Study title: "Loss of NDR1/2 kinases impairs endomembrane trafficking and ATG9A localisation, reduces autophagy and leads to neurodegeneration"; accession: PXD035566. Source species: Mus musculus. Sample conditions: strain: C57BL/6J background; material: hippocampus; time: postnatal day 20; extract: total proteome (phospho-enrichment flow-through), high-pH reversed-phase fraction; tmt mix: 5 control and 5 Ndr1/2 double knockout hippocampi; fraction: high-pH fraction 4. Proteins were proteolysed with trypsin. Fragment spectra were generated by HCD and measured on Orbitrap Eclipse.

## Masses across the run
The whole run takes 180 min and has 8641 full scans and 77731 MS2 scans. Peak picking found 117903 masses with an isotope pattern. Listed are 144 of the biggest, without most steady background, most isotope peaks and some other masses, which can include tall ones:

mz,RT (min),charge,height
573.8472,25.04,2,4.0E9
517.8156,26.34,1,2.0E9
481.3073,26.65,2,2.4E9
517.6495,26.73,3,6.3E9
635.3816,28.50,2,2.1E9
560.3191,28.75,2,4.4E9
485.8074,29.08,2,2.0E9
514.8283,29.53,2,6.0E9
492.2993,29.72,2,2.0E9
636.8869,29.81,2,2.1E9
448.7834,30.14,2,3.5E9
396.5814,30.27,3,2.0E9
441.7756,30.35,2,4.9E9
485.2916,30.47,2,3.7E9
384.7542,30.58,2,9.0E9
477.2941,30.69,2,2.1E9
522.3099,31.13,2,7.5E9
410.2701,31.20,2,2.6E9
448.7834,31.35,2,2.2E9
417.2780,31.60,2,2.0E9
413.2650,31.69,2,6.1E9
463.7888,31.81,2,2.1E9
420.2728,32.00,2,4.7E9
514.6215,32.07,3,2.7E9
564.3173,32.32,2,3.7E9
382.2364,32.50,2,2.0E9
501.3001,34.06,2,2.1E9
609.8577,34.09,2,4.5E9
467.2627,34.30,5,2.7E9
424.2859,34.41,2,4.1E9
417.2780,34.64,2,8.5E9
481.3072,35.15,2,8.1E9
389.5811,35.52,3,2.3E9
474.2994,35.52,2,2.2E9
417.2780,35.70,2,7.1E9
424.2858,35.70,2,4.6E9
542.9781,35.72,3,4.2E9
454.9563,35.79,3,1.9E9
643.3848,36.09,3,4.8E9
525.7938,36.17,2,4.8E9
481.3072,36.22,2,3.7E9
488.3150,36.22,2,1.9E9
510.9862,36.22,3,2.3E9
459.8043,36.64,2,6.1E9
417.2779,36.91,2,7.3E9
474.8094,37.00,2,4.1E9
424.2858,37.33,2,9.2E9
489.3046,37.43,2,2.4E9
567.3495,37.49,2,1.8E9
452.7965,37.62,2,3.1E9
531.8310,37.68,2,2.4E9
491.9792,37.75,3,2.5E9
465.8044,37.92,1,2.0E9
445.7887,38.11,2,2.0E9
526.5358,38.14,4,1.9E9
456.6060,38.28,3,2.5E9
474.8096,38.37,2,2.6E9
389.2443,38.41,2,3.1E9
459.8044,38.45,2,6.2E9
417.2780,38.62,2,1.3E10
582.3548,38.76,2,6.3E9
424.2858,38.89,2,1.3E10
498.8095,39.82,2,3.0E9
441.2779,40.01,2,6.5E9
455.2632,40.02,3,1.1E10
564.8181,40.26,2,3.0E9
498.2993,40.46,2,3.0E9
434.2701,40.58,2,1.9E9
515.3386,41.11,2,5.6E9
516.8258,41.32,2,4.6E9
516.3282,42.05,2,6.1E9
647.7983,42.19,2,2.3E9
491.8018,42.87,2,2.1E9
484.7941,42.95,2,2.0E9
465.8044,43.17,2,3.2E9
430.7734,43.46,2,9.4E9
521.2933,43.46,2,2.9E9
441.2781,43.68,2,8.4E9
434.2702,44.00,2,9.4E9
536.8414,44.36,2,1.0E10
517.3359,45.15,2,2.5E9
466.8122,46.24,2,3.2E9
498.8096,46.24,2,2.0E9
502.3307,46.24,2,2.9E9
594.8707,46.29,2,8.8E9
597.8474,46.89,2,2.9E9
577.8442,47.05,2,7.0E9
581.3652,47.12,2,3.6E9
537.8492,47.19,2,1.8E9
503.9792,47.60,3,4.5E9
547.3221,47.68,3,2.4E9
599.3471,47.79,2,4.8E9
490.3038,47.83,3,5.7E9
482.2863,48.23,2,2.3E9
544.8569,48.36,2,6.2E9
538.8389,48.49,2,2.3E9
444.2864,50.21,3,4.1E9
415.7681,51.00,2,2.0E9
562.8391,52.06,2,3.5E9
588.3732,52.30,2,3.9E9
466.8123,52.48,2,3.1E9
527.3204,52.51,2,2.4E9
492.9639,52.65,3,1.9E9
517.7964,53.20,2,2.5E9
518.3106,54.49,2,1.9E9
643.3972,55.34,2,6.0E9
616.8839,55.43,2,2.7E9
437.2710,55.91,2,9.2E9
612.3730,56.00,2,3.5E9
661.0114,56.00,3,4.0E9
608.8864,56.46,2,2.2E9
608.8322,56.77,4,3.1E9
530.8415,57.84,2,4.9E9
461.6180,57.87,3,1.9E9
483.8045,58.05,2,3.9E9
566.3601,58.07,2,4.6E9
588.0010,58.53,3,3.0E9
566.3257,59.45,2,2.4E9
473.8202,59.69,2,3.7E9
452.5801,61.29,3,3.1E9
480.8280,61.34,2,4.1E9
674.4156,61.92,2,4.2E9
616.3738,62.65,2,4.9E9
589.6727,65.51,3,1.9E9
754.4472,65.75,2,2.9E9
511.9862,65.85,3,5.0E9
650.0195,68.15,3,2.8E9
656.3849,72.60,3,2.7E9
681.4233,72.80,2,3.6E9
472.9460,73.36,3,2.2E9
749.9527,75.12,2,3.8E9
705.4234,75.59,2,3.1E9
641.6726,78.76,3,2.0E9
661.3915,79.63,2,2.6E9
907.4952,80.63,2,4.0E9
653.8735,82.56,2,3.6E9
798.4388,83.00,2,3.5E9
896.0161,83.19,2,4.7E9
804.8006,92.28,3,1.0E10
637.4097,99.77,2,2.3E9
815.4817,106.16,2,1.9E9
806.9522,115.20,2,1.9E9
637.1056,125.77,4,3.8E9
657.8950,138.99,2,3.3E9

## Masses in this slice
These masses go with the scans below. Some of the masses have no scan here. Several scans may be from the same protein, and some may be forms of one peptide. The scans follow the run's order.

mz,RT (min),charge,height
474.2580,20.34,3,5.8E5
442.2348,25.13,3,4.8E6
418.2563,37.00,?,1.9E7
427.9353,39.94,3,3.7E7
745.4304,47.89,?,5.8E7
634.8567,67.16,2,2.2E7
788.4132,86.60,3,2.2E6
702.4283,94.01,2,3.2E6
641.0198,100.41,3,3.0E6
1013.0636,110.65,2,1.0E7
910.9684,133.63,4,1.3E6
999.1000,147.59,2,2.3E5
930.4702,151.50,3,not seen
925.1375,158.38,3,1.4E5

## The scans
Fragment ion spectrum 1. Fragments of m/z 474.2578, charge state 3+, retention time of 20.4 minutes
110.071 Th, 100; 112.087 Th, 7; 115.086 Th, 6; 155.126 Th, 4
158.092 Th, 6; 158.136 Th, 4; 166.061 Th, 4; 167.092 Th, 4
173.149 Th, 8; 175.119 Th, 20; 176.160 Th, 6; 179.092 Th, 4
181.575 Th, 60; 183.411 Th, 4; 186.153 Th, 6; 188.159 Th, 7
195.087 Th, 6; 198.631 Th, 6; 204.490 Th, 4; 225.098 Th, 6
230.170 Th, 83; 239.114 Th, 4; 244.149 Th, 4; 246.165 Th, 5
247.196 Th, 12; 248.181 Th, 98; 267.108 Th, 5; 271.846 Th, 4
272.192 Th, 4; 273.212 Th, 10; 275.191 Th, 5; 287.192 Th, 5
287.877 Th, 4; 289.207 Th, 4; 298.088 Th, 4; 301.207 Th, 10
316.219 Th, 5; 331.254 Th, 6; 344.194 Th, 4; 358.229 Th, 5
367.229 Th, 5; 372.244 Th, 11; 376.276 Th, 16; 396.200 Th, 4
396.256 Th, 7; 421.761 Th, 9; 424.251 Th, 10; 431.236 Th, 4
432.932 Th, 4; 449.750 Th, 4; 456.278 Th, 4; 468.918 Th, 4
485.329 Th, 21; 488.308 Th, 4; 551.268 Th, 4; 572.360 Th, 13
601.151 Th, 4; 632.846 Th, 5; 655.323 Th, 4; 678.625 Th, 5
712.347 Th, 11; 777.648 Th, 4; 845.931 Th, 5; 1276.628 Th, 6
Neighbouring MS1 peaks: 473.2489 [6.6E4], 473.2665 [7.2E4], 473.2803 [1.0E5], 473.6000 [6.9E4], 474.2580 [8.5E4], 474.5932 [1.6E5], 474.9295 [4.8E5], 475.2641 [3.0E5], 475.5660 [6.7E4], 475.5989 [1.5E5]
Marked peaks: [(175.119, "y1 +R"), (431.236, "y3 +QQ"), (655.323, "y5 +SH"), (712.347, "y6 +G"), (301.207, "b1 +[+229.1629]-A"), (372.244, "b2 +A"), (485.329, "b3 +L"), (572.360, "b4 +S"), (158.092, "y1-NH3"), (551.268, "y4-NH3"), (273.212, "a1"), (110.071, "imm H"), (112.087, "imm R-NH3"), (230.170, "whole tag")]
Top candidate: [+229.1629]-AALSHGSHQQR 99%
Source protein: Neuronal pentraxin receptor (Nptxr, Q99J85)

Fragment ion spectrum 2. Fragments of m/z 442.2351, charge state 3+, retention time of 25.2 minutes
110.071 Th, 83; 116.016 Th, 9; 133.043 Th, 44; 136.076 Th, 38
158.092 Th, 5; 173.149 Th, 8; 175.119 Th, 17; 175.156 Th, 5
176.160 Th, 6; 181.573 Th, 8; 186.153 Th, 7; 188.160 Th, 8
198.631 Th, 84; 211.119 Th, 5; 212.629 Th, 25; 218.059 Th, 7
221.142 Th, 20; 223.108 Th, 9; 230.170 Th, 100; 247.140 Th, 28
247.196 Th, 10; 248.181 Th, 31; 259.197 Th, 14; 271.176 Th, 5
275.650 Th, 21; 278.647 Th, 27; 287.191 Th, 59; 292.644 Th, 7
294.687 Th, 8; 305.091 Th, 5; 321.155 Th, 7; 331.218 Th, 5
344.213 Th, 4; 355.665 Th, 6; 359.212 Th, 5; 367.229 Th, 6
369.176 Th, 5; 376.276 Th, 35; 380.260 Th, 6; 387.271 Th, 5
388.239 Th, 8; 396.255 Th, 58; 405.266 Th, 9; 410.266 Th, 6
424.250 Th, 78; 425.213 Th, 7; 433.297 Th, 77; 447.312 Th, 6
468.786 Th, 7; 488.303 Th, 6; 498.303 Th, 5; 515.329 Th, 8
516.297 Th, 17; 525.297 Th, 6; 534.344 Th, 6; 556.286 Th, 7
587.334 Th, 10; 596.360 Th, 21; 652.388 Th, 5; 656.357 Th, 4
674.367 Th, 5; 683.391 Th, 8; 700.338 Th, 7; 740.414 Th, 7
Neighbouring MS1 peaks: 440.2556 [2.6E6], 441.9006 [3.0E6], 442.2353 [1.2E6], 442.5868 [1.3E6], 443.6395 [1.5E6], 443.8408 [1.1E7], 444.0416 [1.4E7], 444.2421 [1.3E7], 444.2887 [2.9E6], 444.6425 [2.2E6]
Marked peaks: [(376.276, "y1 +K[+229.1629]"), (433.297, "y2 +G"), (596.360, "y3 +Y"), (683.391, "y4 +S"), (740.414, "y5 +G"), (287.191, "b1 +[+229.1629]-G"), (424.250, "b2 +H"), (212.629, "b2++"), (292.644, "b3++ +C[+57.0215]"), (321.155, "b4++ +G"), (355.665, "b5-H2O++"), (259.197, "a1"), (396.255, "a2"), (556.286, "a3"), (218.059, "internal C[+57.0215]G"), (305.091, "internal C[+57.0215]GS"), (110.071, "imm H"), (133.043, "imm C(cam)"), (136.076, "imm Y"), (230.170, "whole tag")]
Top candidate: [+229.1629]-GHC[+57.0215]GSYGK[+229.1629] picked at isotope +1 99%
Source protein: Contactin-associated protein-like 4 (Cntnap4, Q99P47)

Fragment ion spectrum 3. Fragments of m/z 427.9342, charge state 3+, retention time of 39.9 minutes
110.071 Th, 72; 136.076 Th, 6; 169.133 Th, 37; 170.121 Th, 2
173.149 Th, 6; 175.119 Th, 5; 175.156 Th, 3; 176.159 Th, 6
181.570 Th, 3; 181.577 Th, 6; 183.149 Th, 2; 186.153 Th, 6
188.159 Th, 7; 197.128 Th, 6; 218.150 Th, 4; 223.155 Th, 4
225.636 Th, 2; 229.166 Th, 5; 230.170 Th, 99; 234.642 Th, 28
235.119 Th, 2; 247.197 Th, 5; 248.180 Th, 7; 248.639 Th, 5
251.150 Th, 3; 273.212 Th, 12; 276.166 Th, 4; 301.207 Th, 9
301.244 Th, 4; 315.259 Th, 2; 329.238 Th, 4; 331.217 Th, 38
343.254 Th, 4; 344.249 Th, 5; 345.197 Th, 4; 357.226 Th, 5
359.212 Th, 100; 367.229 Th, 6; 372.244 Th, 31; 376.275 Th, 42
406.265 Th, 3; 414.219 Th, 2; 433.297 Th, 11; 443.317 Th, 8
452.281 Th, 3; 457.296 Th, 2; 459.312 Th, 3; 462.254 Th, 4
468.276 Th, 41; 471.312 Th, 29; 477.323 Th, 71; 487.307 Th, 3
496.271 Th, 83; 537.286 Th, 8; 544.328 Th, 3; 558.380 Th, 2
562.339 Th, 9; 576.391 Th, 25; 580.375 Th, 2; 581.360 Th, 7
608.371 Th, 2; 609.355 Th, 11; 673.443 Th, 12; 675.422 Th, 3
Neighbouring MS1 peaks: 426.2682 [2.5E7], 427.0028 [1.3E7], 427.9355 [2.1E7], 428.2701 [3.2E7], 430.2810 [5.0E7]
Marked peaks: [(376.275, "y1 +K[+229.1629]"), (477.323, "y2 +T"), (576.391, "y3 +V"), (673.443, "y4 +P"), (359.212, "b1 +[+229.1629]-E"), (496.271, "b2 +H"), (248.639, "b2++"), (609.355, "b3 +L"), (459.312, "y2-H2O"), (558.380, "y3-H2O"), (331.217, "a1"), (468.276, "a2"), (581.360, "a3"), (169.133, "internal PV-CO"), (197.128, "internal PV"), (223.155, "internal HL-CO"), (251.150, "internal HL"), (110.071, "imm H"), (230.170, "whole tag")]
Top candidate: [+229.1629]-EHLPVTK[+229.1629] 98%
Source protein: Contactin-associated protein-like 4 (Cntnap4, Q99P47)
Likely also present: [+229.1629]-AAVHLEGK[+229.1629] (3+, m/z 428.27): b2 372.244, y2 433.297, b3 471.312, y3 562.339, b4 608.371, y4 675.422

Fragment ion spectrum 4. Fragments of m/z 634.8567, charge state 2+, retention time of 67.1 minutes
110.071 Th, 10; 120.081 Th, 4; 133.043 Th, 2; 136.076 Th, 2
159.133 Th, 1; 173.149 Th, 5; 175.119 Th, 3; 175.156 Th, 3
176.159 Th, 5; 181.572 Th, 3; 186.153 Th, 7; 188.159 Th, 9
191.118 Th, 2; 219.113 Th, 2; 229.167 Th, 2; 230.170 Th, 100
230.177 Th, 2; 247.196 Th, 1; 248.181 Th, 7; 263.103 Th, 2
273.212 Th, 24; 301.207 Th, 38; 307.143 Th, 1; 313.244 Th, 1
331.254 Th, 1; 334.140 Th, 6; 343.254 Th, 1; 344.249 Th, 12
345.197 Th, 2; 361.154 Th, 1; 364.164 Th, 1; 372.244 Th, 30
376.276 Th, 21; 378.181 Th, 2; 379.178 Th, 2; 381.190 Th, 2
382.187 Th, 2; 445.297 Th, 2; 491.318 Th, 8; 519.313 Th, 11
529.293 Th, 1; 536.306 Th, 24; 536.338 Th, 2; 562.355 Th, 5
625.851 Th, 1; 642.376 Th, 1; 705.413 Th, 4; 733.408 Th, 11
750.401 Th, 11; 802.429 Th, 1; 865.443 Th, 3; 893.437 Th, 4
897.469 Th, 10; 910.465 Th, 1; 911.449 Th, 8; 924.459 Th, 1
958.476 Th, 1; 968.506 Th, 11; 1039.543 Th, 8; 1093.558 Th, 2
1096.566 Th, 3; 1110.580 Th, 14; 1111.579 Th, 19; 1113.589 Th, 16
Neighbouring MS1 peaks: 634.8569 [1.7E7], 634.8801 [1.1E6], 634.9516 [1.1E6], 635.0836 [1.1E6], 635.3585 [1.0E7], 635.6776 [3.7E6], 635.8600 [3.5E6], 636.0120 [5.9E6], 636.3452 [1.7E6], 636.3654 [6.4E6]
Marked peaks: [(376.276, "y1 +K[+229.1629]"), (536.306, "y2 +C[+57.0215]"), (750.401, "y4 +DV"), (897.469, "y5 +F"), (968.506, "y6 +A"), (301.207, "b1 +[+229.1629]-A"), (372.244, "b2 +A"), (519.313, "b3 +F"), (733.408, "b5 +DV"), (893.437, "b6 +C[+57.0215]"), (273.212, "a1"), (344.249, "a2"), (491.318, "a3"), (705.413, "a5"), (865.443, "a6"), (625.851, "parent-H2O++"), (191.118, "internal AF-CO"), (219.113, "internal AF"), (263.103, "internal FD"), (334.140, "internal AFD"), (120.081, "imm F"), (133.043, "imm C(cam)"), (230.170, "whole tag")]
Top candidate: [+229.1629]-AAFDVC[+57.0215]K[+229.1629] 95%
Source protein: Neuronal pentraxin receptor (Nptxr, Q99J85)

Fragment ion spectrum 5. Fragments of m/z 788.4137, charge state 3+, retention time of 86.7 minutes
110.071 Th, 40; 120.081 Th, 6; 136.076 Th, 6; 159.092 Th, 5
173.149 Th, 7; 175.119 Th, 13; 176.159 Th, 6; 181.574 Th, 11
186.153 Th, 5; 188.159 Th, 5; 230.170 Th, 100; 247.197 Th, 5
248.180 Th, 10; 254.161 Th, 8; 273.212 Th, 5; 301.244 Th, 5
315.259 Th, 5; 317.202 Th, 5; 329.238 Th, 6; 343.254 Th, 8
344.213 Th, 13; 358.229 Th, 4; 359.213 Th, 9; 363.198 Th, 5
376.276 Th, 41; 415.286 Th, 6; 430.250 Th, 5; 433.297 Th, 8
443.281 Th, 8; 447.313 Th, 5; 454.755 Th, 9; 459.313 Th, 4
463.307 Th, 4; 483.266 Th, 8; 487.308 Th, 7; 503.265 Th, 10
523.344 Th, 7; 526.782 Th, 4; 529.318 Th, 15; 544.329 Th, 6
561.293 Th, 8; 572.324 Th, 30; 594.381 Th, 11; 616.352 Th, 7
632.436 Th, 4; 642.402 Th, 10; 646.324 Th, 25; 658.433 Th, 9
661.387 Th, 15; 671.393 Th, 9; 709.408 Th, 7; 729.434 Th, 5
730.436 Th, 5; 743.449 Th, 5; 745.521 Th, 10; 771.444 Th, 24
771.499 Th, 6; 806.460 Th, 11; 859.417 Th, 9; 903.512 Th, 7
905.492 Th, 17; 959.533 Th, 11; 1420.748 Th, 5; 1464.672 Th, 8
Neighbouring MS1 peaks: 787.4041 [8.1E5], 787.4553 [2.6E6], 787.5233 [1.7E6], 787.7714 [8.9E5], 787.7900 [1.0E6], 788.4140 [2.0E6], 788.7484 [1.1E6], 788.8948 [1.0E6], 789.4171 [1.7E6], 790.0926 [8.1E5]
Marked peaks: [(376.276, "y1 +K[+229.1629]"), (523.344, "y2 +F"), (594.381, "y3 +A"), (709.408, "y4 +D"), (806.460, "y5 +P"), (903.512, "y6 +P"), (329.238, "b1 +[+229.1629]-V"), (529.318, "b3 +AE"), (642.402, "b4 +L"), (771.444, "b5 +E"), (454.755, "b6++ +H"), (483.266, "b7++ +G"), (526.782, "b8++ +S"), (561.293, "b9-H2O++"), (301.244, "a1"), (743.449, "a5"), (110.071, "imm H"), (120.081, "imm F"), (136.076, "imm Y"), (230.170, "whole tag")]
Top candidate: [+229.1629]-VAELEHGSSAYSPPDAFK[+229.1629] 99%
Source protein: Neuronal pentraxin receptor (Nptxr, Q99J85)

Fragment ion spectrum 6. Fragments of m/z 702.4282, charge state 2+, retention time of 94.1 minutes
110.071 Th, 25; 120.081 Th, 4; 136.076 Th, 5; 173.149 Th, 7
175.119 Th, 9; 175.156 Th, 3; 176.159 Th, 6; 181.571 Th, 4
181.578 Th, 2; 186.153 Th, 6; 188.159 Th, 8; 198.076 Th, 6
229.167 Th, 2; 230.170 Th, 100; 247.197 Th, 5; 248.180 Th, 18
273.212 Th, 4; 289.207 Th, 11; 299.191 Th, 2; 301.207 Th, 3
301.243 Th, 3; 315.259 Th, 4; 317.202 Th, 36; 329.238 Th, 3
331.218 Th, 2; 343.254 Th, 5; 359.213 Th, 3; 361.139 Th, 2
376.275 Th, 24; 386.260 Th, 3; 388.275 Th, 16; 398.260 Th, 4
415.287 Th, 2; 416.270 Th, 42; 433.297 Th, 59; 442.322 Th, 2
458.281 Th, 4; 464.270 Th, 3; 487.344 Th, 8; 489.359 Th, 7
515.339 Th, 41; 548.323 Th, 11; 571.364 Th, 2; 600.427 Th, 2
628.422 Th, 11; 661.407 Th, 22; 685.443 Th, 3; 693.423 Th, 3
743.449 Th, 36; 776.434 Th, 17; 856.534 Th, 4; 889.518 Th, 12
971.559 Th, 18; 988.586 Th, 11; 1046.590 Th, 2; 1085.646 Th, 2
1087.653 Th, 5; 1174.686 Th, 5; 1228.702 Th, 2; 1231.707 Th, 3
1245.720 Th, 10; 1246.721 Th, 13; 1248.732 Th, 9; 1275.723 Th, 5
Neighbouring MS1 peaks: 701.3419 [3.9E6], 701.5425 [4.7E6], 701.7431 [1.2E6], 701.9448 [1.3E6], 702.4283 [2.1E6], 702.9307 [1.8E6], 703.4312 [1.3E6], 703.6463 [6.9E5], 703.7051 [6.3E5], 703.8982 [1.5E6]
Marked peaks: [(376.275, "y1 +K[+229.1629]"), (433.297, "y2 +G"), (548.323, "y3 +D"), (661.407, "y4 +L"), (776.434, "y5 +D"), (889.518, "y6 +I"), (988.586, "y7 +V"), (1087.653, "y8 +V"), (317.202, "b1 +[+229.1629]-S"), (416.270, "b2 +V"), (515.339, "b3 +V"), (628.422, "b4 +I"), (743.449, "b5 +D"), (856.534, "b6 +L"), (971.559, "b7 +D"), (415.287, "y2-H2O"), (398.260, "b2-H2O"), (289.207, "a1"), (388.275, "a2"), (487.344, "a3"), (600.427, "a4"), (693.423, "parent-H2O++"), (230.170, "whole tag")]
Top candidate: [+229.1629]-SVVIDLDGK[+229.1629] 99%
Source protein: Contactin-associated protein-like 4 (Cntnap4, Q99P47)

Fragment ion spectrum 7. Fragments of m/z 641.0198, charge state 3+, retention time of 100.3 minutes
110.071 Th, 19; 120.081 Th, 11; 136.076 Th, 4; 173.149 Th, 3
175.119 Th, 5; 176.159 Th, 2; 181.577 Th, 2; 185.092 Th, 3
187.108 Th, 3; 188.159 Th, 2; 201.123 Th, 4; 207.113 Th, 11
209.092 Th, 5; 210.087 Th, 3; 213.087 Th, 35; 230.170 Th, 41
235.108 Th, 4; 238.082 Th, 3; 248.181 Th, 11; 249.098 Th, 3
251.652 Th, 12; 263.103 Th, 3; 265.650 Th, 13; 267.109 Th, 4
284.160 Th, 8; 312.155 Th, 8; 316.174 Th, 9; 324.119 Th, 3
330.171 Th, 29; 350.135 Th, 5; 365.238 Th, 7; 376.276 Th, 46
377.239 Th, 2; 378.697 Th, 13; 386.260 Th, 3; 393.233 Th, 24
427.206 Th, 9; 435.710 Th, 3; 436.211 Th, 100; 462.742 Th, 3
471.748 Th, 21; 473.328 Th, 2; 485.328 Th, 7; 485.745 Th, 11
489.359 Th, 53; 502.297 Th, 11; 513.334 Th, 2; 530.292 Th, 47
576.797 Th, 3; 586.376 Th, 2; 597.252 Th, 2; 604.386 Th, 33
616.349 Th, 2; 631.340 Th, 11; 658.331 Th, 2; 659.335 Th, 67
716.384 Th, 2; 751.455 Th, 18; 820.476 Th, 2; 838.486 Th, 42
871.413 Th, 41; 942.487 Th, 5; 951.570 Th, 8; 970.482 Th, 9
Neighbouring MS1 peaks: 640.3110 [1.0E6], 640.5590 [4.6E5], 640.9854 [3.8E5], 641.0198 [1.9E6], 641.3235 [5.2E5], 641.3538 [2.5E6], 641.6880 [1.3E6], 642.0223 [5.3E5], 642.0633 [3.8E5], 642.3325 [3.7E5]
Marked peaks: [(376.276, "y1 +K[+229.1629]"), (489.359, "y2 +L"), (604.386, "y3 +D"), (751.455, "y4 +F"), (838.486, "y5 +S"), (951.570, "y6 +I"), (393.233, "b1 +[+229.1629]-Y"), (530.292, "b2 +H"), (265.650, "b2++"), (659.335, "b3 +E"), (330.171, "b3++"), (378.697, "b4++ +P"), (871.413, "b5 +D"), (436.211, "b5++"), (970.482, "b6 +V"), (485.745, "b6++"), (586.376, "y3-H2O"), (820.476, "y5-H2O"), (427.206, "b5-H2O++"), (576.797, "b8-H2O++"), (365.238, "a1"), (502.297, "a2"), (631.340, "a3"), (942.487, "a6"), (185.092, "internal PD-CO"), (201.123, "internal IS"), (207.113, "internal SF-CO"), (213.087, "internal PD"), (235.108, "internal SF"), (249.098, "internal HE-H2O"), (263.103, "internal FD"), (267.109, "internal HE"), (312.155, "internal PDV"), (350.135, "internal SFD"), (110.071, "imm H"), (120.081, "imm F"), (136.076, "imm Y"), (230.170, "whole tag")]
Top candidate: [+229.1629]-YHEPDVISFDLK[+229.1629] 99%
Source protein: Contactin-associated protein-like 4 (Cntnap4, Q99P47)

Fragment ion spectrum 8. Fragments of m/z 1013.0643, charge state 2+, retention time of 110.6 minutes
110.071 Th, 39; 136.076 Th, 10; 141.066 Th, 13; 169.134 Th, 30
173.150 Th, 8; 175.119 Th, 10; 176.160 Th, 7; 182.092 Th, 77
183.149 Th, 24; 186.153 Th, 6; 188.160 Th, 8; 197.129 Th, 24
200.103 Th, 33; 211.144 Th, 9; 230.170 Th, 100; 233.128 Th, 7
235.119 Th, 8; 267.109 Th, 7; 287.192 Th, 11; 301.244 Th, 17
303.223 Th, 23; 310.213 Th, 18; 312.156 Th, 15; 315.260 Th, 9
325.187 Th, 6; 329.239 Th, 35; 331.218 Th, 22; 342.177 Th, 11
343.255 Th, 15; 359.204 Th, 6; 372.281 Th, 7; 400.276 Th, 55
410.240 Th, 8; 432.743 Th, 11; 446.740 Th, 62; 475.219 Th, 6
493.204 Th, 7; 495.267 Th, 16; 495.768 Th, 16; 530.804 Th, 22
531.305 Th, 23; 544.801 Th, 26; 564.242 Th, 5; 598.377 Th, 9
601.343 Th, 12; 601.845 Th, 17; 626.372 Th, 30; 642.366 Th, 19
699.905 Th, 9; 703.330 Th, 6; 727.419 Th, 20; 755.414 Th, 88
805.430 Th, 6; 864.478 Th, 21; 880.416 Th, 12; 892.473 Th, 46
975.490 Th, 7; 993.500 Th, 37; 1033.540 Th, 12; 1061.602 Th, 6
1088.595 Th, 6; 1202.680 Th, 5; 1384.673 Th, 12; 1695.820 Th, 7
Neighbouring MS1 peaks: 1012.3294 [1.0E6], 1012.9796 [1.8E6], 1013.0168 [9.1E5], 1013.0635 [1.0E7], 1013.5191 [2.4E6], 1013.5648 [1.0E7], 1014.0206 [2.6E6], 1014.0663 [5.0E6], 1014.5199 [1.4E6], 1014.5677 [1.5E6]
Marked peaks: nothing assigned
Top candidate: unidentified

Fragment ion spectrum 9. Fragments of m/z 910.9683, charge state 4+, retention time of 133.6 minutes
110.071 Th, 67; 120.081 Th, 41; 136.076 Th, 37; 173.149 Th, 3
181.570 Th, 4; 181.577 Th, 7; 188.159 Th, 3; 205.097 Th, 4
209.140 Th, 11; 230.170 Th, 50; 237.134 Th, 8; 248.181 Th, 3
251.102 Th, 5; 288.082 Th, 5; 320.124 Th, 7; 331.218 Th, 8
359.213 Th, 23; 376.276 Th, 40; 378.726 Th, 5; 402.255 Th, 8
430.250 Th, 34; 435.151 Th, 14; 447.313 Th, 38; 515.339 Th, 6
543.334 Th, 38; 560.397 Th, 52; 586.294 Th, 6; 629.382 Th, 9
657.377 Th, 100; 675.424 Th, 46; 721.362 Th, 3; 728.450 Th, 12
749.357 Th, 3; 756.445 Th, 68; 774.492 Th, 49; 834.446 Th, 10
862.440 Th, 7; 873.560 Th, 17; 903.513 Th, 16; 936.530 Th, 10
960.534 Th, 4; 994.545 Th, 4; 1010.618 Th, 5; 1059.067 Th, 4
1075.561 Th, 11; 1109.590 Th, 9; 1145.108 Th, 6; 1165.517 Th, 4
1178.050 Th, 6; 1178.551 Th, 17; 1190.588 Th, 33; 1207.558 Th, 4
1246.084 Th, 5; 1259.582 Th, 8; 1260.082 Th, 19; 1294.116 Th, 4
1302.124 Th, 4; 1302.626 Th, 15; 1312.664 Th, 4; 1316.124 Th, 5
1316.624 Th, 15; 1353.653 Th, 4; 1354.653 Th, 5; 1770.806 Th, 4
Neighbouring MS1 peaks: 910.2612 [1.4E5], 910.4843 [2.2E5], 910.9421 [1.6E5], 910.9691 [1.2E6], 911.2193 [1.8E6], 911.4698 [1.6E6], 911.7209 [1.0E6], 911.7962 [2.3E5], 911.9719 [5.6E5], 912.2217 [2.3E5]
Marked peaks: [(376.276, "y1 +K[+229.1629]"), (447.313, "y2 +A"), (560.397, "y3 +L"), (675.424, "y4 +D"), (774.492, "y5 +V"), (873.560, "y6 +V"), (1010.618, "y7 +H"), (936.530, "y15++"), (359.213, "b1 +[+229.1629]-E"), (430.250, "b2 +A"), (543.334, "b3 +L"), (657.377, "b4 +N"), (756.445, "b5 +V"), (903.513, "b6 +F"), (960.534, "b7 +G"), (1075.561, "b8 +D"), (1190.588, "b9 +D"), (1353.653, "b10 +Y"), (1178.050, "b20++"), (1259.582, "b21++ +Y"), (1316.124, "b22++ +I"), (331.218, "a1"), (402.255, "a2"), (515.339, "a3"), (629.382, "a4"), (728.450, "a5"), (205.097, "internal FG"), (209.140, "internal HV-CO"), (237.134, "internal HV"), (288.082, "internal GDD"), (320.124, "internal FGD"), (435.151, "internal FGDD"), (110.071, "imm H"), (120.081, "imm F"), (136.076, "imm Y"), (230.170, "whole tag"), (1260.082, "b21++ iso1"), (1354.653, "b10 iso1")]
Top candidate: [+229.1629]-EALNVFGDDYATEDGTGVRDYIHVVDLAK[+229.1629] 99%
Source protein: UDP-glucose 4-epimerase (Gale, Q8R059)

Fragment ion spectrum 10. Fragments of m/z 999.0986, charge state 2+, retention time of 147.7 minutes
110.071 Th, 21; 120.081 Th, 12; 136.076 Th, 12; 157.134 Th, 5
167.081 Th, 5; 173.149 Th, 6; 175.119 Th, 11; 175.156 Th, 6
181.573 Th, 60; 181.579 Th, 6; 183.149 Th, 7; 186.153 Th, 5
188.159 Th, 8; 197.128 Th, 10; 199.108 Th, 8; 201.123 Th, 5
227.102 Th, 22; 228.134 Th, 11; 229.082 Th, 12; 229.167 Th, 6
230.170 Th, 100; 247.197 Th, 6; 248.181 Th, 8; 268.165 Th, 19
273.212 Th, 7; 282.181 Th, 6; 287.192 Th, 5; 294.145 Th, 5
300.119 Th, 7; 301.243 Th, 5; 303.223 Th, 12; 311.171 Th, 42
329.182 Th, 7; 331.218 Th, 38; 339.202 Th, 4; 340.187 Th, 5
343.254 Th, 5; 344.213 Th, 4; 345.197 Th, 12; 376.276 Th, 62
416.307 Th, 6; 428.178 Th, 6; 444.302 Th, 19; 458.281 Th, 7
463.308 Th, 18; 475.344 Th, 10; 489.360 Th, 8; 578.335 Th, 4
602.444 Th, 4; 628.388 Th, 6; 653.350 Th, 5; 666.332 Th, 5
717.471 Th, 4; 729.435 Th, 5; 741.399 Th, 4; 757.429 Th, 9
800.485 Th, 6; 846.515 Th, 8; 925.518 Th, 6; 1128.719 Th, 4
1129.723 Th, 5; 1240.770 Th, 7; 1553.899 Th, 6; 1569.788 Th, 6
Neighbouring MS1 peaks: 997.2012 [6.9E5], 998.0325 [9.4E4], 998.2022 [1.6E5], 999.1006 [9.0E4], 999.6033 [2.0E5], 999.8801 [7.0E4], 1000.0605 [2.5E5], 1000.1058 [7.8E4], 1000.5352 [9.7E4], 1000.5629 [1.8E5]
Marked peaks: [(376.276, "y1 +K[+229.1629]"), (475.344, "y2 +V"), (717.471, "y4 +EL"), (846.515, "y5 +E"), (1240.770, "y9"), (1553.899, "y12 +PSE"), (331.218, "b1 +[+229.1629]-T"), (444.302, "b2 +L"), (628.388, "b4 +PS"), (757.429, "b5 +E"), (925.518, "b7 +PA"), (303.223, "a1"), (416.307, "a2"), (729.435, "a5"), (282.181, "internal PAL"), (653.350, "internal PALLEE"), (230.170, "whole tag")]
Top candidate: [+229.1629]-TLPSEPALLEELVK[+229.1629] 99%
Source protein: WD repeat domain 36 (Wdr36, Q3TAQ9)

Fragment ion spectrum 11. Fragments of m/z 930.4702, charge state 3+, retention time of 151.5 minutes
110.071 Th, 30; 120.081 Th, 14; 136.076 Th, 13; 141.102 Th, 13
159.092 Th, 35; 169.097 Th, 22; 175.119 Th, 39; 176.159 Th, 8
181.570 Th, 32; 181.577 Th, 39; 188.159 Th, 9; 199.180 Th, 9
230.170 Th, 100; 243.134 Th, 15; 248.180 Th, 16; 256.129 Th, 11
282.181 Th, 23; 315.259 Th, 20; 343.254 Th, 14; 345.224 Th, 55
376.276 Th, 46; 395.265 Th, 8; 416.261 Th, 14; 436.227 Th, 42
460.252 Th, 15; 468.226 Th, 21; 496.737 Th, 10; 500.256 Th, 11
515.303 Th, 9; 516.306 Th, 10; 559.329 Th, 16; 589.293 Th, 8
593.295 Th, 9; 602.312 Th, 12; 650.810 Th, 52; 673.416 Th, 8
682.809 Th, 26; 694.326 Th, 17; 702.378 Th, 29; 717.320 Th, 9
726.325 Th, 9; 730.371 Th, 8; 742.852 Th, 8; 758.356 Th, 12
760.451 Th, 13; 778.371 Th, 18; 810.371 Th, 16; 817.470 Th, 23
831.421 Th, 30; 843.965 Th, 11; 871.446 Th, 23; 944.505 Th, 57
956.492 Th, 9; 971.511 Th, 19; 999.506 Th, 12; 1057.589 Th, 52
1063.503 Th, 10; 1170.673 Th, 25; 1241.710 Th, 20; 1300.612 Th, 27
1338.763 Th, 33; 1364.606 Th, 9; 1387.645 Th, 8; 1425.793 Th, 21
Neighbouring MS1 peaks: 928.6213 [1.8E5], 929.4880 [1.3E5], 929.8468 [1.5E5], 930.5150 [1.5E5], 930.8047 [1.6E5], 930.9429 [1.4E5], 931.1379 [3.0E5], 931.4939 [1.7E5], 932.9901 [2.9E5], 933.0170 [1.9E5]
Marked peaks: [(175.119, "y1 +R"), (345.224, "y3 +AV"), (460.252, "y4 +D"), (589.293, "y5 +E"), (702.378, "y6 +L"), (831.421, "y7 +E"), (944.505, "y8 +L"), (1057.589, "y9 +L"), (1170.673, "y10 +L"), (1241.710, "y11 +A"), (1338.763, "y12 +P"), (1425.793, "y13 +S"), (468.226, "b6++"), (496.737, "b7++ +G"), (1063.503, "b8 +A"), (1364.606, "b10 +WD"), (682.809, "b10++"), (726.325, "b11++ +S"), (810.371, "b13++ +PA"), (871.446, "b6-CH4SO"), (999.506, "b8-CH4SO"), (1300.612, "b10-CH4SO"), (1387.645, "b11-CH4SO"), (717.320, "b11-H2O++"), (256.129, "internal SPA"), (282.181, "internal PAL"), (395.265, "internal PALL"), (159.092, "imm W"), (230.170, "whole tag")]
Top candidate: [+229.1629]-RDTM[+15.9949]ADGAWDSPALLLELEDAVR 99%
Source protein: Neuronal pentraxin receptor (Nptxr, Q99J85)

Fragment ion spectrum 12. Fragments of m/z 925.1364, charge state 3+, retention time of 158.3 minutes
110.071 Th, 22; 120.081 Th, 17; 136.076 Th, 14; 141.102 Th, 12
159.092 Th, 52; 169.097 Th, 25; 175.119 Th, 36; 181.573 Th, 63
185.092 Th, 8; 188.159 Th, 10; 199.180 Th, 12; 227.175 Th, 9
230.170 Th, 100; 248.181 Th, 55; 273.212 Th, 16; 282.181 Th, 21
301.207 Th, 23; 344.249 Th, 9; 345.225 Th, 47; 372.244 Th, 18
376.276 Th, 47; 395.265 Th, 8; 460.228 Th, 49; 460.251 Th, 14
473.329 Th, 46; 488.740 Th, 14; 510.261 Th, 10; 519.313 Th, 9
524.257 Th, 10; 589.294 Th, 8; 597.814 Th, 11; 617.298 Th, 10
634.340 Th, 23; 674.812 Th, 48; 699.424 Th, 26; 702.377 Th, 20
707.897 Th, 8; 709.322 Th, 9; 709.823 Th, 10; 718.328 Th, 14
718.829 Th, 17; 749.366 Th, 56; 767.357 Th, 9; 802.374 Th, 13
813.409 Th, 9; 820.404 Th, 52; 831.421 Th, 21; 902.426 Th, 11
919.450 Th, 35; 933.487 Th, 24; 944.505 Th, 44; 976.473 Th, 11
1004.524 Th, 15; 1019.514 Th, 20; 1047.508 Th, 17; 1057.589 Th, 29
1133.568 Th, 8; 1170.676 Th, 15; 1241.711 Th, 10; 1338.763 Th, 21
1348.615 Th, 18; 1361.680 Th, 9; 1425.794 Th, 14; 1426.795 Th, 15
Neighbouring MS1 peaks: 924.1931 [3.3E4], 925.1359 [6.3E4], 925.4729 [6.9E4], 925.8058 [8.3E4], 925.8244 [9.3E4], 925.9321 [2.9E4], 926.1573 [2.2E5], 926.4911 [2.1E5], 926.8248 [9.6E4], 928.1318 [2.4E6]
Compared with scan 11, the neutral mass is about 16.00 Da lighter. Shared peaks include scan 11's y6, y7, y8, y9, y10, y11, y12 and y13. Shifted by that mass, divided by the ion's charge: that scan's b6++ to 460.228, b7++ to 488.740, b8 to 1047.508, b10 to 1348.615, b10++ to 674.812.
Marked peaks: [(175.119, "y1 +R"), (345.225, "y3 +AV"), (460.251, "y4 +D"), (589.294, "y5 +E"), (702.377, "y6 +L"), (831.421, "y7 +E"), (944.505, "y8 +L"), (1057.589, "y9 +L"), (1170.676, "y10 +L"), (1241.711, "y11 +A"), (1338.763, "y12 +P"), (1425.794, "y13 +S"), (919.450, "b6"), (460.228, "b6++"), (976.473, "b7 +G"), (488.740, "b7++"), (1047.508, "b8 +A"), (524.257, "b8++"), (617.298, "b9++ +W"), (1348.615, "b10 +D"), (674.812, "b10++"), (718.328, "b11++ +S"), (802.374, "b13++ +PA"), (813.409, "y7-H2O"), (902.426, "b6-NH3"), (709.322, "b11-H2O++"), (1019.514, "a8"), (141.102, "internal PA-CO"), (169.097, "internal PA"), (185.092, "internal SP"), (199.180, "internal LL-CO"), (227.175, "internal LL"), (282.181, "internal PAL"), (395.265, "internal PALL"), (159.092, "imm W"), (230.170, "whole tag"), (709.823, "b11-H2O++ iso1"), (718.829, "b11++ iso1"), (1426.795, "y13 iso1")]
Top candidate: [+229.1629]-RDTMADGAWDSPALLLELEDAVR 99%
Source protein: Neuronal pentraxin receptor (Nptxr, Q99J85)

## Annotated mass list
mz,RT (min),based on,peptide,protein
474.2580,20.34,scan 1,[+229.1629]-AALSHGSHQQR,Nptxr
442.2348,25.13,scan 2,[+229.1629]-GHC[+57.0215]GSYGK[+229.1629] picked at isotope +1,Cntnap4
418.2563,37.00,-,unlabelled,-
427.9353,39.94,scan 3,[+229.1629]-EHLPVTK[+229.1629],Cntnap4
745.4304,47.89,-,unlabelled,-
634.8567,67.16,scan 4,[+229.1629]-AAFDVC[+57.0215]K[+229.1629],Nptxr
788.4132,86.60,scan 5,[+229.1629]-VAELEHGSSAYSPPDAFK[+229.1629],Nptxr
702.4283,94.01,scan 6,[+229.1629]-SVVIDLDGK[+229.1629],Cntnap4
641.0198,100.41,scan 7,[+229.1629]-YHEPDVISFDLK[+229.1629],Cntnap4
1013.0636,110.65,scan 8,unlabelled,-
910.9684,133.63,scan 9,[+229.1629]-EALNVFGDDYATEDGTGVRDYIHVVDLAK[+229.1629],Gale
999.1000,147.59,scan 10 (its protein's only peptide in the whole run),[+229.1629]-TLPSEPALLEELVK[+229.1629],Wdr36 (rests on one peptide)
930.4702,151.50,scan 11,[+229.1629]-RDTM[+15.9949]ADGAWDSPALLLELEDAVR,Nptxr
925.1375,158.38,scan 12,[+229.1629]-RDTMADGAWDSPALLLELEDAVR,Nptxr

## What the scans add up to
- Scans 1, 4, 5, 11 and 12: 4 peptides of Neuronal pentraxin receptor (Nptxr, Q99J85). These scans cover residues 171-193, 247-257, 271-288 and 482-488 of its 493 residues.
- Scans 2, 3, 6 and 7: 4 peptides of Contactin-associated protein-like 4 (Cntnap4, Q99P47). These scans cover residues 183-191, 759-765, 962-969 and 1087-1098 of its 1310 residues.